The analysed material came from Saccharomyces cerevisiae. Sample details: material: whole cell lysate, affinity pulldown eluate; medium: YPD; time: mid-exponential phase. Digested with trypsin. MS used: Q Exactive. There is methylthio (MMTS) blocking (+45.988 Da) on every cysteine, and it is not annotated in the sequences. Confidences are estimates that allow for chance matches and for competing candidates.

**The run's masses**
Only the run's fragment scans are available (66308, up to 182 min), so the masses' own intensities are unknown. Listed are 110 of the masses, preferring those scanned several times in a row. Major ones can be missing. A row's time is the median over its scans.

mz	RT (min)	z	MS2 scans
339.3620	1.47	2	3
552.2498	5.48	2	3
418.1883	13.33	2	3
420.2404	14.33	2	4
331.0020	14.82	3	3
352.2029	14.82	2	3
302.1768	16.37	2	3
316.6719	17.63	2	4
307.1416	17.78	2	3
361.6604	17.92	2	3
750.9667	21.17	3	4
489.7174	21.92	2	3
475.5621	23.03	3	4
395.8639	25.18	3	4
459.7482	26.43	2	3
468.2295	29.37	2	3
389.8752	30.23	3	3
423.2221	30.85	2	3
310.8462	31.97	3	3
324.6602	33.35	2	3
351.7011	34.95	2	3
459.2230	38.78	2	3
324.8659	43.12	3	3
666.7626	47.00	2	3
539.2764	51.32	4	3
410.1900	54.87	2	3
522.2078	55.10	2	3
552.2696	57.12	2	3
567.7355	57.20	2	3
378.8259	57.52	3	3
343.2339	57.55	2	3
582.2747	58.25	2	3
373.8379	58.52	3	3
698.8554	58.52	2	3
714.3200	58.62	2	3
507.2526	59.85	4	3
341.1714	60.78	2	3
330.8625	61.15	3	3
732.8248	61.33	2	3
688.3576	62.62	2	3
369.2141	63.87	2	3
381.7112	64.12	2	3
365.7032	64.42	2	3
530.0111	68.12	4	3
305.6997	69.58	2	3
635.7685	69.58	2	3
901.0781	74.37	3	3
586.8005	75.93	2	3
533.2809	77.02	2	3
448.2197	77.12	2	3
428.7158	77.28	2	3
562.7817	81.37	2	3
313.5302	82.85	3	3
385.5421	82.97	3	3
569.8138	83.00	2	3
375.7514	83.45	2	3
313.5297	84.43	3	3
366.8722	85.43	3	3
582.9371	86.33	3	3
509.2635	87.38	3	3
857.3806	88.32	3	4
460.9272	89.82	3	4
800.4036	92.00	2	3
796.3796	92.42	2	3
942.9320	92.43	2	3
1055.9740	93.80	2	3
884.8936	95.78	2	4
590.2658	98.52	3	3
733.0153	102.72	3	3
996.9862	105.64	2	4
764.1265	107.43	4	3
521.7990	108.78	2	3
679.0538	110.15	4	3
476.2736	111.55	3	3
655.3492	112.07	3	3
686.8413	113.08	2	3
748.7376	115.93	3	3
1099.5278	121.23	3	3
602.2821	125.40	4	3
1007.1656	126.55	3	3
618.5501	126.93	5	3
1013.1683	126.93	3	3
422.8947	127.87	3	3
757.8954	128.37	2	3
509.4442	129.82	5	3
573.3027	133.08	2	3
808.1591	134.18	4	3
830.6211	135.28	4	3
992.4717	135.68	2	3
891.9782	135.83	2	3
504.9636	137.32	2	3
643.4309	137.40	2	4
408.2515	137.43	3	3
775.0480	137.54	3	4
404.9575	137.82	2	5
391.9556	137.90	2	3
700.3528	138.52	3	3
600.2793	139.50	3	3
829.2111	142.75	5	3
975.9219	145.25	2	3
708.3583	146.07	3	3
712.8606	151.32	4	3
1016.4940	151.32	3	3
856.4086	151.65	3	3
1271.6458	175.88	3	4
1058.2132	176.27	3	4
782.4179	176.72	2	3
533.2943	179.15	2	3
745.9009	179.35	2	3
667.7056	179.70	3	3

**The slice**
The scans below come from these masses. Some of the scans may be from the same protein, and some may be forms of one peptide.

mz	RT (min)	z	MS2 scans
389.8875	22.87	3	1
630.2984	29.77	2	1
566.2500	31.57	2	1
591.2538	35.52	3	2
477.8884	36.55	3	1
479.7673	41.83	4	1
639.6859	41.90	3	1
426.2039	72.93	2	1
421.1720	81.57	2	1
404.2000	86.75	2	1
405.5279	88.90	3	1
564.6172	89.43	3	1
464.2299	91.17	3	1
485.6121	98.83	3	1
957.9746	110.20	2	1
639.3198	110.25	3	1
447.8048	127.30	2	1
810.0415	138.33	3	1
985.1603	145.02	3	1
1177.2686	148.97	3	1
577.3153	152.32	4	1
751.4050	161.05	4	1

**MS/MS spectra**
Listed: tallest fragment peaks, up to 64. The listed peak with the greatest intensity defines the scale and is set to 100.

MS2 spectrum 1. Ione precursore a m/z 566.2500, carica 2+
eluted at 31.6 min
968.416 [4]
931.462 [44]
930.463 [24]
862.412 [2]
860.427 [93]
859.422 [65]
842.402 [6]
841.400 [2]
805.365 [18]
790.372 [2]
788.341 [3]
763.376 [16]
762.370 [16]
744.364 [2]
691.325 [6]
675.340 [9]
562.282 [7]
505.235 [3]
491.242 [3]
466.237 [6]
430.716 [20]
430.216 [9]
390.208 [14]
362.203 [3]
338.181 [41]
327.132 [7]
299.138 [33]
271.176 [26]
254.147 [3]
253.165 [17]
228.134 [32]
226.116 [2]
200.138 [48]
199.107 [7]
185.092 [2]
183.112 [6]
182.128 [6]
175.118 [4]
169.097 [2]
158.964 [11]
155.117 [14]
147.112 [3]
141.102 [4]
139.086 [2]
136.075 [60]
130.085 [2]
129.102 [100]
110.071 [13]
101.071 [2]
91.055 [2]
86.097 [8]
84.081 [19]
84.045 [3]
Matched peaks: imm E-H2O at 84.045, imm K-NH3 at 84.081, y1-H2O at 129.102, y1-NH3 at 130.085, imm Y at 136.075, y1 at 147.112, a2 at 299.138, b2 at 327.132, y3 at 362.203, y4 at 491.242, y5 at 562.282, y6 at 691.325, y7-NH3 at 788.341, y7 at 805.365, y8 at 968.416
Call: YYNEAENTK - near certain
Further peaks fit a co-eluting peptide: AKAPSGLDQSR, 2+, precursor 565.30. Ions: y1 at 175.118, b2 at 200.138, b3 at 271.176, y3 at 390.208, y4 at 505.235, y6 at 675.340, y7 at 762.370, y8 at 859.422, y9 at 930.463

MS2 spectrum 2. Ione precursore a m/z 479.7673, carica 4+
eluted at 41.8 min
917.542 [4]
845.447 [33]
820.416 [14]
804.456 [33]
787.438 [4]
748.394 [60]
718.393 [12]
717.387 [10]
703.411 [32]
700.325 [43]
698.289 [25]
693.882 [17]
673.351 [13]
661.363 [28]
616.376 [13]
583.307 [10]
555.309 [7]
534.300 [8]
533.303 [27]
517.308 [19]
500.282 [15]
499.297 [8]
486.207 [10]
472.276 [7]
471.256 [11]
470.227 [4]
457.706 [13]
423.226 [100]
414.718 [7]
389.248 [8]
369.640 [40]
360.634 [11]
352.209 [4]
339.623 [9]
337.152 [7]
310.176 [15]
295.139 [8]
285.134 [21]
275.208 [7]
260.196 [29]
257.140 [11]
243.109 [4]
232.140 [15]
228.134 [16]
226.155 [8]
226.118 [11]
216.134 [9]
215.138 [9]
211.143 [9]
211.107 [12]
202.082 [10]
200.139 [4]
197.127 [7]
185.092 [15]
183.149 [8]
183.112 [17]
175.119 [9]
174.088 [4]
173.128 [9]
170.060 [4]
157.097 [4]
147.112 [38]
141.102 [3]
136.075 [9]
Matched peaks: y1 at 147.112, a2 at 200.139, b2-NH3 at 211.107, b2 at 228.134, b5-NH3(2+) at 257.140, y2 at 275.208, y6(2+) at 352.209, y3 at 389.248, internal PKDE at 470.227, y4-H2O at 499.297, y4-NH3 at 500.282, y4 at 517.308, internal PKDEL at 583.307, y5 at 616.376, y12(2+) at 693.882, y6 at 703.411, y7 at 804.456, y8 at 917.542
Call: LNSSKPKDELTSVQNKK - near certain

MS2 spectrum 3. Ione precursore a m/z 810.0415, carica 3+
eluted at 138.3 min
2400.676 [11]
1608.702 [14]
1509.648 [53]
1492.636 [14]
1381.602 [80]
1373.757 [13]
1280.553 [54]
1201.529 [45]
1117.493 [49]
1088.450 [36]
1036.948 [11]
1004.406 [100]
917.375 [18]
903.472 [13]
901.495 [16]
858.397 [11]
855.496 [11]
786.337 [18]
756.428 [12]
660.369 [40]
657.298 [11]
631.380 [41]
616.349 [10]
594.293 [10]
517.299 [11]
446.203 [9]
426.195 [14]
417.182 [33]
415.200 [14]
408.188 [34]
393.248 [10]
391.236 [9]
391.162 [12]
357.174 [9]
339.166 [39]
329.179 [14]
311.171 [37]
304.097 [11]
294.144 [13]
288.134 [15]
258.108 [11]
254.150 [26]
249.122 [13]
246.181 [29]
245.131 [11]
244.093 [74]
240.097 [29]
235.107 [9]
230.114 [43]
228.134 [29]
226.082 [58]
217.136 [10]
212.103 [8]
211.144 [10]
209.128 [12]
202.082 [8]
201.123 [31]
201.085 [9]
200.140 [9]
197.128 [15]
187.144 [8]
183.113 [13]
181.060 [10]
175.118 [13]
Matched peaks: y1 at 175.118, internal LS-H2O at 183.113, internal NL-CO at 200.140, internal LS at 201.123, internal TQ-H2O at 212.103, b2-H2O at 226.082, internal NL at 228.134, internal TQ at 230.114, internal SF at 235.107, b2 at 244.093, internal FT at 249.122, a3 at 329.179, b3-H2O at 339.166, b3 at 357.174, b4-H2O at 426.195, y5 at 657.298, y6 at 786.337, y7 at 917.375, y8 at 1004.406, y9 at 1117.493, y10 at 1280.553, y11 at 1381.602, y12-NH3 at 1492.636, y12 at 1509.648
Call: ENLSFTQVQTYLSMESHEER - near certain

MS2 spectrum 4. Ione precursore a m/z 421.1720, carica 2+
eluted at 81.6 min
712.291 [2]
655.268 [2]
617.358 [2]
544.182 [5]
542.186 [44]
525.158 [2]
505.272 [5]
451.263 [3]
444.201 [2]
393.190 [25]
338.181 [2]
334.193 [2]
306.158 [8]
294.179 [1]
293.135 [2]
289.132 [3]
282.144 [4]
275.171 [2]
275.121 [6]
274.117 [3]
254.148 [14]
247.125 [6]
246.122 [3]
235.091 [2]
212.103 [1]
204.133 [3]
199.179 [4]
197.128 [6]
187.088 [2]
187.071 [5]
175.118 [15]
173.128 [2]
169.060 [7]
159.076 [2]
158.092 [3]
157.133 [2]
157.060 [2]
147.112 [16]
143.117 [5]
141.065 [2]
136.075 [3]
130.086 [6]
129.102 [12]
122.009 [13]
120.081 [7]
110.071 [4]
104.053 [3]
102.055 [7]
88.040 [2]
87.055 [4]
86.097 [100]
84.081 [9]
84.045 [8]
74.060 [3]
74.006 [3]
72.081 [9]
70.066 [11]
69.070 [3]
Matched peaks: imm E-H2O at 84.045, imm L/I at 86.097, a1 at 102.055, imm M at 104.053, y1-NH3 at 158.092, a2 at 159.076, b2-H2O at 169.060, y1 at 175.118, b2 at 187.071, b3-H2O at 282.144, y2-NH3 at 289.132, y2 at 306.158, y3 at 393.190, y4-NH3 at 525.158, y4 at 542.186, y5 at 655.268, y6 at 712.291
Call: EGICSMR - near certain

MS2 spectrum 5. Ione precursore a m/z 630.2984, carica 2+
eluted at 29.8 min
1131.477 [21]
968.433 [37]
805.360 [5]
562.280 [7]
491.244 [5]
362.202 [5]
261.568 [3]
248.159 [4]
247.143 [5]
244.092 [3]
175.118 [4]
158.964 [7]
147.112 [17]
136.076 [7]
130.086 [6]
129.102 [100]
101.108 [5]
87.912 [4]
Relative to scan 1, the neutral mass is about 128.10 Da heavier. Shared peaks include scan 1's y1, y3, y4, y5, y7 and y8.
Matched peaks: a1 at 101.108, y1-H2O at 129.102, y1-NH3 at 130.086, imm Y at 136.076, y1 at 147.112, internal NE at 244.092, y2 at 248.159, y3 at 362.202, y4 at 491.244, y5 at 562.280, y7 at 805.360, y8 at 968.433
Call: KYYNEAENTK - near certain

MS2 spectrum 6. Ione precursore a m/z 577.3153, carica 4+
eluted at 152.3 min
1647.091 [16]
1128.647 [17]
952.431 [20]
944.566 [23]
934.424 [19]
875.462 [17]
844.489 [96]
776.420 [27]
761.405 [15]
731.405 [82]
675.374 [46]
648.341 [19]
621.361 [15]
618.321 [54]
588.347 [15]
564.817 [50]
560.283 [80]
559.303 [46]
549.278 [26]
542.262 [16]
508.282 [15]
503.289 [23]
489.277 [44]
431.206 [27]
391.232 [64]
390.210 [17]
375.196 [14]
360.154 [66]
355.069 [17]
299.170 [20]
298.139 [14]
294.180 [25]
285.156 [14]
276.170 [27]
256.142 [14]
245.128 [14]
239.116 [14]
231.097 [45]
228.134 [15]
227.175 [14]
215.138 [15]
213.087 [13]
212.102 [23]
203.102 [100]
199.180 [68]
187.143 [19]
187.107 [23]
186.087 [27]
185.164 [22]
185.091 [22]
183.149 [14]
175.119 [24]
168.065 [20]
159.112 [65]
Matched peaks: a2 at 203.102, b2-H2O at 213.087, b2 at 231.097, internal GQV at 285.156, internal IGQ at 299.170, b3-H2O at 360.154, y3 at 375.196, y4 at 503.289, y10(2+) at 564.817, y5 at 618.321, y11(2+) at 621.361, y6 at 731.405, y7 at 844.489, b8-H2O at 934.424, b8 at 952.431, y10 at 1128.647
Call: TEFKPFDSLIGQVILDKNNK - very likely

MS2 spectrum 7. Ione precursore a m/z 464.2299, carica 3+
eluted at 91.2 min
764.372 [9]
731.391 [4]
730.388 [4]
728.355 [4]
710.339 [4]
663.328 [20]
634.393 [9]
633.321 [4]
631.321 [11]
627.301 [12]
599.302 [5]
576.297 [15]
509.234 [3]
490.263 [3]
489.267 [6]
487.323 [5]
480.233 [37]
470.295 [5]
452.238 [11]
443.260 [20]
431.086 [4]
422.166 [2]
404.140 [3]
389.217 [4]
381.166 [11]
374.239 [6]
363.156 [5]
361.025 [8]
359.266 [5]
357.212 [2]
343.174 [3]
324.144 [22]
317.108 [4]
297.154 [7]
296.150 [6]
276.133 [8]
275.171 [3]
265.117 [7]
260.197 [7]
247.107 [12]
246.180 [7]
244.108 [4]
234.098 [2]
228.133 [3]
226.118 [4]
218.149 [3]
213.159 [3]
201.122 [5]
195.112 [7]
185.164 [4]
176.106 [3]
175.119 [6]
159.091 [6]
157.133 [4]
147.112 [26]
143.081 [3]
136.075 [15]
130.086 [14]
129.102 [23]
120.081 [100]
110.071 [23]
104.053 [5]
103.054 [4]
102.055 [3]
Matched peaks: imm H at 110.071, imm F at 120.081, y1-H2O at 129.102, y1-NH3 at 130.086, y1 at 147.112, imm W at 159.091, internal NL at 228.133, internal WG at 244.108, y2 at 260.197, a2 at 296.150, internal SDN at 317.108, b2 at 324.144, internal WGV at 343.174, y3-NH3 at 357.212, b3-H2O at 363.156, y3 at 374.239, b3 at 381.166, internal SSDN at 404.140, a4 at 452.238, b4 at 480.233, y4 at 489.267, y5 at 576.297, b5 at 627.301, y6 at 663.328, b6-H2O at 710.339, b6 at 728.355, y7 at 764.372
Call: HWGVFTSSDNLK - near certain

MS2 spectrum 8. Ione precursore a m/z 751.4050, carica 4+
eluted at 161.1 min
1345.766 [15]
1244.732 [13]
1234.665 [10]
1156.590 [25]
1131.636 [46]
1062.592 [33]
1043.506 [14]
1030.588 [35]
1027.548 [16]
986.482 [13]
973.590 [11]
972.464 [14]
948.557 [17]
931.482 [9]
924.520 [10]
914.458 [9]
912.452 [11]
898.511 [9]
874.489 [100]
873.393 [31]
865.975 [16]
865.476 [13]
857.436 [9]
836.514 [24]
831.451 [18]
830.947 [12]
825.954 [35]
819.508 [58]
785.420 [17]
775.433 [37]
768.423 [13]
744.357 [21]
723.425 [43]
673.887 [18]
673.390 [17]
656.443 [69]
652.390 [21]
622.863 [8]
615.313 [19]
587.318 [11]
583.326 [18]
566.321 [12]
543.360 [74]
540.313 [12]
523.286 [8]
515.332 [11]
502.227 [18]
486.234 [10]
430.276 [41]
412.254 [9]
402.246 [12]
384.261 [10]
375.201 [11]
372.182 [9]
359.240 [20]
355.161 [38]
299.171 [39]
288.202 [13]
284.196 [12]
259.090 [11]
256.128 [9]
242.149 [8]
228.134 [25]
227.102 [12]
Matched peaks: internal PE at 227.102, internal LN at 228.134, internal PTG at 256.128, internal EE at 259.090, b3 at 284.196, y2 at 288.202, internal PEQ at 355.161, y3 at 402.246, internal PEQF at 502.227, y4 at 515.332, y10(2+) at 566.321, y16(3+) at 583.326, internal PEQFL at 615.313, y11(2+) at 622.863, y5 at 652.390, y12(2+) at 673.390, y12(2+)+i at 673.887, y6 at 723.425, internal PEQFLE at 744.357, y14(2+) at 775.433, b7 at 785.420, y15(2+) at 825.954, y7 at 836.514, y16-H2O(2+) at 865.476, y16-NH3(2+) at 865.975, y16(2+) at 874.489, b8 at 898.511, b9 at 1027.548, y9 at 1030.588, y10 at 1131.636, b10 at 1156.590, y11 at 1244.732, y12 at 1345.766
Call: AVLPEQFLEEVPTGFTITGHIAHLNLR - near certain

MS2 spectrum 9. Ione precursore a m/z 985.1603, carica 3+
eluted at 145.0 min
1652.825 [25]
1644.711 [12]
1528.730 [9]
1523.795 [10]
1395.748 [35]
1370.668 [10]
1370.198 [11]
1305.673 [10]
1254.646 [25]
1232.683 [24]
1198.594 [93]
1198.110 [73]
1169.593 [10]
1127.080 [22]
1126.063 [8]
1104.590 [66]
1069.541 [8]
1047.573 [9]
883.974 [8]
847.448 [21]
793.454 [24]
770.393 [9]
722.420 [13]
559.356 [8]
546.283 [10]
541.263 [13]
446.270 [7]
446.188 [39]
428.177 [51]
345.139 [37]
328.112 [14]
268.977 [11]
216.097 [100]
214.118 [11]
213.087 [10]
Matched peaks: b2 at 216.097, b3-NH3 at 328.112, b3 at 345.139, b4-H2O at 428.177, b4 at 446.188, b5-H2O at 541.263, y4 at 546.283, y7 at 847.448, y9 at 1047.573, y18(2+) at 1069.541, y10 at 1104.590, y19(2+) at 1126.063, y20(2+) at 1169.593, y21(2+) at 1198.110, y11 at 1232.683, y22(2+) at 1254.646, y12 at 1395.748, y13 at 1523.795, y14 at 1652.825
Call: SQETIGSLNEEIEQYKGTVSTLEIER - near certain

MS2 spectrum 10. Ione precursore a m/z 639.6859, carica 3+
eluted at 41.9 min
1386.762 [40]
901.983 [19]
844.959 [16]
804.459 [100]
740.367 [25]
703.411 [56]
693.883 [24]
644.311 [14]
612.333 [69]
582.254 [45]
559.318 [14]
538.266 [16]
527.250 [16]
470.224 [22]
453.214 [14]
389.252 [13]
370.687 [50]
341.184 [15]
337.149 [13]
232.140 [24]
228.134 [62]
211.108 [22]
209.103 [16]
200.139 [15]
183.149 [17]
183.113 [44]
Matched peaks: a2 at 200.139, b2-NH3 at 211.108, b2 at 228.134, internal PKD at 341.184, y3 at 389.252, internal PKDE at 470.224, y12(2+) at 693.883, y6 at 703.411, y7 at 804.459, y15(2+) at 844.959, y16(2+) at 901.983, y12 at 1386.762
Call: LNSSKPKDELTSVQNKK at M+1 - very likely

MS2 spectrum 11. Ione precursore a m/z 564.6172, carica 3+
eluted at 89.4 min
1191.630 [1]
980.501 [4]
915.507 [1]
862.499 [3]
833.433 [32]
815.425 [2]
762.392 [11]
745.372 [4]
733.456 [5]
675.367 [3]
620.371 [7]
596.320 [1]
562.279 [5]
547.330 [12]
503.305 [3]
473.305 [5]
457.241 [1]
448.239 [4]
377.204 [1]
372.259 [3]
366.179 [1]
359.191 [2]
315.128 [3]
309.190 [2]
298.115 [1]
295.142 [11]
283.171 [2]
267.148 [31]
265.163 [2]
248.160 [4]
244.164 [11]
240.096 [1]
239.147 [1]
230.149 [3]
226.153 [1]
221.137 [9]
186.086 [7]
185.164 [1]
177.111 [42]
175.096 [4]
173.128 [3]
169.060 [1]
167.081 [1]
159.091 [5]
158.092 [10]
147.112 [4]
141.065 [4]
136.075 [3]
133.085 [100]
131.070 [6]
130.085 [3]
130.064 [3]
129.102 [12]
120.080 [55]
Matched peaks: imm F at 120.080, y1-H2O at 129.102, y1-NH3 at 130.085, y1 at 147.112, a2 at 158.092, imm W at 159.091, b2-NH3 at 169.060, b2 at 186.086, y2-H2O at 226.153, y2 at 244.164, b3 at 315.128, y3 at 372.259, y4 at 473.305, y10(2+) at 596.320, y5 at 620.371, y6 at 733.456, y12-NH3(2+) at 745.372, y7 at 862.499, y10 at 1191.630
Call: NAEWSNQELFTKPK - near certain
Further peaks fit a co-eluting peptide: FFASLNAETK, 2+, precursor 564.29. Ions: y2 at 248.160, b2 at 295.142, b3 at 366.179, y3 at 377.204, y4 at 448.239, y5 at 562.279, y6 at 675.367, y7 at 762.392, y8 at 833.433, y9 at 980.501

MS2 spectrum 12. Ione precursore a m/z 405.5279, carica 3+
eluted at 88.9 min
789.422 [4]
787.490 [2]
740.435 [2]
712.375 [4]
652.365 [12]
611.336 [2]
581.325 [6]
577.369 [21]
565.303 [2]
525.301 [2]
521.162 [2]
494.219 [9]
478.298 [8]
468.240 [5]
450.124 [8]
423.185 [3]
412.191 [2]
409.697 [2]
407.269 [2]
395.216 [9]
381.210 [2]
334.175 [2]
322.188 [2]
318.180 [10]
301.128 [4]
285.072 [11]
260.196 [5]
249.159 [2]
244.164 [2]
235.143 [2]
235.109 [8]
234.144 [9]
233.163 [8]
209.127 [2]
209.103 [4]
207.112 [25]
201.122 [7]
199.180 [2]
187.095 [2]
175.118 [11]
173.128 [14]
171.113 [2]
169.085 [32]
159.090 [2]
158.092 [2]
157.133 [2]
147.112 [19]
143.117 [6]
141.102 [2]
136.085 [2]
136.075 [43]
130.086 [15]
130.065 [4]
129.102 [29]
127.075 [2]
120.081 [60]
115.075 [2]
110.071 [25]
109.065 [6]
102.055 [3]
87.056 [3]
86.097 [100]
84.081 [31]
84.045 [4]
Matched peaks: imm K-NH3 at 84.081, imm L/I at 86.097, y2-NH3(2+) at 109.065, imm H at 110.071, imm F at 120.081, y1-H2O at 129.102, y1-NH3 at 130.086, imm Y at 136.075, y1 at 147.112, internal IS-CO at 173.128, internal IS at 201.122, internal SF-CO at 207.112, internal HA at 209.103, y2 at 234.144, internal SF at 235.109, internal YH at 301.128, internal HAI at 322.188, y3 at 381.210, y7(2+) at 395.216, internal CYH at 450.124, y4 at 468.240, internal CYHA at 521.162, y5 at 581.325, y6 at 652.365, y7 at 789.422
Call: ICYHAISFSK - near certain

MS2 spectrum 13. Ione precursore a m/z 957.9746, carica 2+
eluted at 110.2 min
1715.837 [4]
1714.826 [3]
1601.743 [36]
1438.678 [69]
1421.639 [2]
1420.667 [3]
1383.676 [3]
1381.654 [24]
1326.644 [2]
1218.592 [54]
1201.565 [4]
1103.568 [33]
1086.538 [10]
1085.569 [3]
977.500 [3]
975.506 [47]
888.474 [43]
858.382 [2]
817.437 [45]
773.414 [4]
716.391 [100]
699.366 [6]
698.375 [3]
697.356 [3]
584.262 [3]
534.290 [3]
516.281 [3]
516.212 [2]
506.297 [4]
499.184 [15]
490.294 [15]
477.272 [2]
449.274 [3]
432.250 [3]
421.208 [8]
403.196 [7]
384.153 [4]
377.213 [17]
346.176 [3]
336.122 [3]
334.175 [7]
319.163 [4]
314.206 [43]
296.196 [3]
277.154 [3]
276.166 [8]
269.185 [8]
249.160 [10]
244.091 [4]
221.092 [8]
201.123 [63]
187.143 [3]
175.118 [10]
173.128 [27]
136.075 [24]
Matched peaks: imm Y at 136.075, a2 at 173.128, y1 at 175.118, b2 at 201.123, internal YG at 221.092, internal DQ at 244.091, internal IY-CO at 249.160, y2 at 276.166, internal IY at 277.154, b3-H2O at 296.196, b3 at 314.206, internal IYG at 334.175, y3 at 377.213, internal YGY at 384.153, a4 at 449.274, b4 at 477.272, y4 at 490.294, internal YGYD at 499.184, a5 at 506.297, b5-H2O at 516.281, b5 at 534.290, b6 at 697.356, y6-H2O at 698.375, y6-NH3 at 699.366, y6 at 716.391, y7 at 817.437, y8 at 888.474, y9 at 975.506, y10-NH3 at 1086.538, y10 at 1103.568, y11-NH3 at 1201.565, y11 at 1218.592, y12 at 1381.654, y13-H2O at 1420.667, y13-NH3 at 1421.639, y13 at 1438.678, y14 at 1601.743, y15 at 1714.826, y15+i at 1715.837
Call: SLIYGYDQSATPELTTR - near certain

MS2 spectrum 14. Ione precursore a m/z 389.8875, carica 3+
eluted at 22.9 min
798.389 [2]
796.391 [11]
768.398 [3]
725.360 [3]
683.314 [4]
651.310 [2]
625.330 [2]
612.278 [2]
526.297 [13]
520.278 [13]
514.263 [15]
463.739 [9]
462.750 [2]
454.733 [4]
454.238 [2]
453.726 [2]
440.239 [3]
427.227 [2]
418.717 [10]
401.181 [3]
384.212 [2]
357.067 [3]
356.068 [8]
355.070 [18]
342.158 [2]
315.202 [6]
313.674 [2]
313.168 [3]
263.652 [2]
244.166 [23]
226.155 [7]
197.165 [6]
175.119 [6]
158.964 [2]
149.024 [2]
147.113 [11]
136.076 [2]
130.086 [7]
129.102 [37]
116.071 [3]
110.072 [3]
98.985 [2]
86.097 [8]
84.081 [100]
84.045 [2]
Matched peaks: imm E-H2O at 84.045, imm K-NH3 at 84.081, imm L/I at 86.097, y1-H2O at 129.102, y1-NH3 at 130.086, y1 at 147.113, y2-H2O at 226.155, y2 at 244.166, y5(2+) at 263.652, b5-NH3(2+) at 313.168, y3 at 315.202, prec-NH3(3+) at 384.212, b7-NH3(2+) at 418.717, b7(2+) at 427.227, b8-NH3(2+) at 454.238, y8-H2O(2+) at 454.733, b8(2+) at 462.750, y8(2+) at 463.739, internal IERD at 514.263, y9(2+) at 520.278, y5 at 526.297, b5-NH3 at 625.330
Call: KIERDPNAPK - near certain

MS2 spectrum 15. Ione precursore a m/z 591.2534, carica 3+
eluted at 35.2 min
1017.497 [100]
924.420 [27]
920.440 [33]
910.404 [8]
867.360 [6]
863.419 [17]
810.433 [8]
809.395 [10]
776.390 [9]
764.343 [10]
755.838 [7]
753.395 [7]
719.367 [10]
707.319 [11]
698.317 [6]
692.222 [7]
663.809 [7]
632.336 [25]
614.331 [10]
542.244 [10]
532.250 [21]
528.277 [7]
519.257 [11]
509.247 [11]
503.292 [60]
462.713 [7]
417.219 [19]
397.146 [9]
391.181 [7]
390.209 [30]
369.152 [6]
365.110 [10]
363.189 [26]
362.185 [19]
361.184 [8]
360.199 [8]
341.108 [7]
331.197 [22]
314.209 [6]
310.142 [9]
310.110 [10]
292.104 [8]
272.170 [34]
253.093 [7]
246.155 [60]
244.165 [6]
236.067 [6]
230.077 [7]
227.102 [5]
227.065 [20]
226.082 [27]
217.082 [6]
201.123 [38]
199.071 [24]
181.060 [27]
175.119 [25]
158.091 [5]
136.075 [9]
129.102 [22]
Matched peaks: imm Y at 136.075, y1-NH3 at 158.091, y1 at 175.119, y3 at 360.199, y4 at 417.219, y5 at 532.250, y8 at 867.360
Call: KHGFM[Oxidation]SSNGDYDGANR - very likely

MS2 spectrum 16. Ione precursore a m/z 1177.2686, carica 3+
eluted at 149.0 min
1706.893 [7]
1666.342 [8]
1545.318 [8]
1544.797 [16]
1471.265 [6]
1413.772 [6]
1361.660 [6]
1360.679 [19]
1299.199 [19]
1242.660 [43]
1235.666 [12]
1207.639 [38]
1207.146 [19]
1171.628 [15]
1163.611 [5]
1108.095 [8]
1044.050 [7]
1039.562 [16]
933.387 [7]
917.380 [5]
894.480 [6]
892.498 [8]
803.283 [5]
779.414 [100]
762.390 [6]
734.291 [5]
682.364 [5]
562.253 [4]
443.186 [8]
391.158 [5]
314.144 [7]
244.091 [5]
Matched peaks: internal NE at 244.091, b3 at 314.144, internal NEF at 391.158, b4 at 443.186, y6 at 682.364, y7-NH3 at 762.390, y7 at 779.414, b7-NH3 at 803.283, y8 at 892.498, y16(2+) at 894.480, b8 at 933.387, y9 at 1039.562, y21(2+) at 1171.628, y22(2+) at 1207.146, y22(2+)+i at 1207.639, y11 at 1235.666, y23(2+) at 1242.660, y24(2+) at 1299.199
Call: AQNEFDDLIAAQQNAINRPNAPVFIPPPAQNR - very likely

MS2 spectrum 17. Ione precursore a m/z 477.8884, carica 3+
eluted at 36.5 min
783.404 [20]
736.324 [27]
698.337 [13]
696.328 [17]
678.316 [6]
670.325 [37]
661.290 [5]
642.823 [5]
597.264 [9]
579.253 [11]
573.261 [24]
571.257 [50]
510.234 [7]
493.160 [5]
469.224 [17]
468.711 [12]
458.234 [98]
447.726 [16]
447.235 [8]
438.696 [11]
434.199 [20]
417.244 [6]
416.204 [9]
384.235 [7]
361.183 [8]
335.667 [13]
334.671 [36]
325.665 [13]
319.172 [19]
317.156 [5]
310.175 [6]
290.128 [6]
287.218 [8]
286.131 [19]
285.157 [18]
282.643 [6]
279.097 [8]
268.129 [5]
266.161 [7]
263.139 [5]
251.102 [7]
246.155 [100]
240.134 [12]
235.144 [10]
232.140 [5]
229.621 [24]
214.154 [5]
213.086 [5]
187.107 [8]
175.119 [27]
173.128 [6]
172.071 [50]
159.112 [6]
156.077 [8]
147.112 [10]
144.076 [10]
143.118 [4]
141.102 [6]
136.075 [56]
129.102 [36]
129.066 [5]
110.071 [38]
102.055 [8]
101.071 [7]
Matched peaks: imm E at 102.055, imm H at 110.071, imm Y at 136.075, internal SV-CO at 159.112, y1 at 175.119, internal SV at 187.107, internal DP at 213.086, y4(2+) at 229.621, internal VY-CO at 235.144, y2 at 246.155, internal YD-CO at 251.102, internal VY at 263.139, b2 at 266.161, internal YD at 279.097, b5-H2O(2+) at 290.128, y3 at 361.183, y4 at 458.234, b4 at 510.234, y5 at 573.261, b5-H2O at 579.253, b5 at 597.264, b6-H2O at 678.316, b6 at 696.328, y6 at 736.324
Call: HKDESVYDPDAR - near certain

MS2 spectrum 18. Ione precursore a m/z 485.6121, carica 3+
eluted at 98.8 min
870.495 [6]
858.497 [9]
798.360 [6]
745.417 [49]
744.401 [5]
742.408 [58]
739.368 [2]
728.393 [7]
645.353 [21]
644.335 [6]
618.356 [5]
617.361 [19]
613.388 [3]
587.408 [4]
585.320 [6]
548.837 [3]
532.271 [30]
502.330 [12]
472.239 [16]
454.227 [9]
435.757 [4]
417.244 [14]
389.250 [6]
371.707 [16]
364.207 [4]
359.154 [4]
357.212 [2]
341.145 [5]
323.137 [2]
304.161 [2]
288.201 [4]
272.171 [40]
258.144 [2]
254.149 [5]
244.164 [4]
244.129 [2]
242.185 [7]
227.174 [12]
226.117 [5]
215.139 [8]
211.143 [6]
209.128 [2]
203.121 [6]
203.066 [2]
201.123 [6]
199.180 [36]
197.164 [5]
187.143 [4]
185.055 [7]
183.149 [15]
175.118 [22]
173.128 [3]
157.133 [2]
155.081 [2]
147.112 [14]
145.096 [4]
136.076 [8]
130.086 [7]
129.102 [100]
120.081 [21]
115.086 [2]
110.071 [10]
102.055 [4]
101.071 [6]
Matched peaks: imm E at 102.055, y1 at 175.118, a2 at 203.066, y3(2+) at 209.128, y2 at 304.161, b3-H2O at 341.145, b6(2+) at 357.212, b3 at 359.154, y6(2+) at 371.707, y3 at 417.244, y7(2+) at 435.757, b4-H2O at 454.227, b4 at 472.239, y4 at 532.271, y9(2+) at 548.837, b5 at 585.320, y5 at 645.353, y6 at 742.408, y7 at 870.495
Call: DDKLLKPLDLER - near certain

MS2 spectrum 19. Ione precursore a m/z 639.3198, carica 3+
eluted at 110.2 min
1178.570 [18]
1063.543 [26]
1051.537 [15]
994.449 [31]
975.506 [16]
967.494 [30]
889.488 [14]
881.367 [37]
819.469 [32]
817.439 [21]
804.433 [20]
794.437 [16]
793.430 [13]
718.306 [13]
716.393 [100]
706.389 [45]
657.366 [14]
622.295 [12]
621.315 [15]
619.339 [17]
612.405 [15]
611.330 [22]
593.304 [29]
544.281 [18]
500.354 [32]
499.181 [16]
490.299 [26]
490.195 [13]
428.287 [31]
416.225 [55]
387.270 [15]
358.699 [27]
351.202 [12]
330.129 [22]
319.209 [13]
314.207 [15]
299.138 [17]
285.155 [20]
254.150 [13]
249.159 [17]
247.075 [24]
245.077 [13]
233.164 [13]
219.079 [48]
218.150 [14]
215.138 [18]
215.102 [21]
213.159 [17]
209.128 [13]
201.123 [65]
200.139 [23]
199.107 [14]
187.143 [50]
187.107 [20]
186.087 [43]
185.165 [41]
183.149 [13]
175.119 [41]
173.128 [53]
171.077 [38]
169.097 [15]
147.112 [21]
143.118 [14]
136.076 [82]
Matched peaks: imm Y at 136.076, a2 at 173.128, y1 at 175.119, b2 at 201.123, b3 at 314.207, y6(2+) at 358.699, y4 at 490.299, internal YGYD at 499.181, y5 at 619.339, y6 at 716.393, y7 at 817.439, y9 at 975.506
Call: SLIYGYDQSATPELTTR at M+1 - near certain

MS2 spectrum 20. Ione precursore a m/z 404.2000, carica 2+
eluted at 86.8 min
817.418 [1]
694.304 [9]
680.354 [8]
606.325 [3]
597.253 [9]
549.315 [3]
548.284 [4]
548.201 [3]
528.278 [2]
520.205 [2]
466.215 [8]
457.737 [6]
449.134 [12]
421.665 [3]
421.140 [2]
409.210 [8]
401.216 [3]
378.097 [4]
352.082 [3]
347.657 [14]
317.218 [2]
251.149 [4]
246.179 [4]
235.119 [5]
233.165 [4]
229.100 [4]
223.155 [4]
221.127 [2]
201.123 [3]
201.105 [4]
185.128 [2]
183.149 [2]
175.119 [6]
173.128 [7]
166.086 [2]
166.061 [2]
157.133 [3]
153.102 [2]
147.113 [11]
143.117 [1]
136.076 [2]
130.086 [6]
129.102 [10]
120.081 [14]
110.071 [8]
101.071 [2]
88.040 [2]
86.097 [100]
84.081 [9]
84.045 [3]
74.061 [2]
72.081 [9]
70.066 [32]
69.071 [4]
Matched peaks: imm P at 70.066, imm V at 72.081, imm K-NH3 at 84.081, imm L/I at 86.097, y1-H2O at 129.102, y1-NH3 at 130.086, y1 at 147.113, a2 at 183.149, internal PM-CO at 201.105, internal PM at 229.100, y2 at 246.179, y3 at 317.218, y6(2+) at 347.657, internal MCA at 352.082, internal PMC at 378.097, internal PMCA at 449.134, y4 at 466.215, internal PMCAV at 548.201, y5 at 597.253, y6 at 694.304
Call: IPMCAVK - near certain

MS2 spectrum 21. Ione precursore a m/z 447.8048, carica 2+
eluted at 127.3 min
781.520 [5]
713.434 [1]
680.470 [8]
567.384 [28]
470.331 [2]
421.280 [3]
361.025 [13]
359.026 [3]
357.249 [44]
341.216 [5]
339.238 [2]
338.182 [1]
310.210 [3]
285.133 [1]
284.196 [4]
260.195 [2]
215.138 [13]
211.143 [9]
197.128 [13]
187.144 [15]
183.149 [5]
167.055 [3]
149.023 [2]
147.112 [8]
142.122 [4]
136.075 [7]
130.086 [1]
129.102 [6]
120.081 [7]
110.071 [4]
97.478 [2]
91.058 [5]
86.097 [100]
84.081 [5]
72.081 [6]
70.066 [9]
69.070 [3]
Matched peaks: imm P at 70.066, imm K-NH3 at 84.081, imm L/I at 86.097, y1-H2O at 129.102, y1-NH3 at 130.086, y1 at 147.112, internal IP-CO at 183.149, a2 at 187.144, b2-H2O at 197.128, internal IP at 211.143, b2 at 215.138, y2 at 260.195, y5(2+) at 284.196, b3-H2O at 310.210, y3-H2O at 339.238, y3 at 357.249, internal IPLP at 421.280, y4 at 470.331, y5 at 567.384, y6 at 680.470, y7 at 781.520
Call: ITIPLPLK - near certain

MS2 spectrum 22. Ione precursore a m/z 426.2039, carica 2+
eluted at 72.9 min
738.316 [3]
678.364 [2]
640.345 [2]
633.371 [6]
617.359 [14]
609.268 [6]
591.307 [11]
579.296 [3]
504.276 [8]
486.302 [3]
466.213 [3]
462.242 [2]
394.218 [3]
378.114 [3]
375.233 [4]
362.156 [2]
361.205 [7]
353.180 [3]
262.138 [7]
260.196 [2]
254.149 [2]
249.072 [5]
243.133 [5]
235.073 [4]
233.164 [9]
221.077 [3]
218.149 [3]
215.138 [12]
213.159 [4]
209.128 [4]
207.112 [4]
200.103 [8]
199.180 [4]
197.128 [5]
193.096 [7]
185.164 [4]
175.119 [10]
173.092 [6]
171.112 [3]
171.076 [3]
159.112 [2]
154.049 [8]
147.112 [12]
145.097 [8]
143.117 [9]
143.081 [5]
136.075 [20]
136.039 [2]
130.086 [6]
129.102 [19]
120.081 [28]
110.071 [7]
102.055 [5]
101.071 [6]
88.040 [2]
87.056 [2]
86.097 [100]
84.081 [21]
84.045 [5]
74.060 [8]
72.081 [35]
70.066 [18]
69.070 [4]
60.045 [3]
Matched peaks: imm V at 72.081, imm E-H2O at 84.045, imm K-NH3 at 84.081, imm L/I at 86.097, imm D at 88.040, imm E at 102.055, y1-H2O at 129.102, y1-NH3 at 130.086, y1 at 147.112, a2 at 215.138, b2 at 243.133, y2 at 262.138, y3 at 361.205, internal ECV at 378.114, y5 at 609.268, y6 at 738.316
Call: IECVVDK - near certain

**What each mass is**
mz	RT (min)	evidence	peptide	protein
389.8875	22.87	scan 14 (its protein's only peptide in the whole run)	KIERDPNAPK	HMO1 (rests on one peptide)
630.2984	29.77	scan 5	KYYNEAENTK	TSC10
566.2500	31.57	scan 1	YYNEAENTK	TSC10
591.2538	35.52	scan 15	KHGFM[Oxidation]SSNGDYDGANR	RET2
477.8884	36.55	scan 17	HKDESVYDPDAR	BIM1
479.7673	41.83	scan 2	LNSSKPKDELTSVQNKK	TRM5
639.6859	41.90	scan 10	LNSSKPKDELTSVQNKK at M+1	TRM5
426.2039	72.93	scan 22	IECVVDK	TRM5
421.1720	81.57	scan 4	EGICSMR	BGL2
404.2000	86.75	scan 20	IPMCAVK	TRM5
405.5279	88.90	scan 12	ICYHAISFSK	ALG1
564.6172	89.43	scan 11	NAEWSNQELFTKPK	SSM4
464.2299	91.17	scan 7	HWGVFTSSDNLK	BGL2
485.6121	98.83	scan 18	DDKLLKPLDLER	SSM4
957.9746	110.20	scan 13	SLIYGYDQSATPELTTR	SSM4
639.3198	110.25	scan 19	SLIYGYDQSATPELTTR at M+1	SSM4
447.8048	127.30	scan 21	ITIPLPLK	TRM5
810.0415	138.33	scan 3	ENLSFTQVQTYLSMESHEER	RET2
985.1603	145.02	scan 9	SQETIGSLNEEIEQYKGTVSTLEIER	BIM1
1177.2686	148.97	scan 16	AQNEFDDLIAAQQNAINRPNAPVFIPPPAQNR	SSM4
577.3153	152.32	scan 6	TEFKPFDSLIGQVILDKNNK	TRM5
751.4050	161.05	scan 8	AVLPEQFLEEVPTGFTITGHIAHLNLR	TRM5

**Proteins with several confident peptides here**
- Scans 1 and 5: 2 peptides of 3-ketodihydrosphingosine reductase TSC10 (TSC10, P38342). These scans cover residues 26-35 of its 320 residues.
- Scans 2, 6, 8, 10, 20, 21 and 22: 6 peptides of tRNA (guanine(37)-N(1))-methyltransferase (TRM5, P38793). These scans cover residues 46-52, 82-98, 164-217 and 359-366 of its 499 residues.
- Scans 3 and 15: 2 peptides of Coatomer subunit delta (RET2, P43621). These scans cover residues 125-144 and 176-191 of its 546 residues.
- Scans 4 and 7: 2 peptides of Glucan 1,3-beta-glucosidase (BGL2, P15703). These scans cover residues 259-265 and 294-305 of its 313 residues.
- Scans 9 and 17: 2 peptides of Protein BIM1 (BIM1, P40013). These scans cover residues 109-120 and 192-217 of its 344 residues.
- Scans 11, 13, 16, 18 and 19: 4 peptides of ERAD-associated E3 ubiquitin-protein ligase DOA10 (SSM4, P40318). These scans cover residues 173-189, 398-429, 854-867 and 916-927 of its 1319 residues.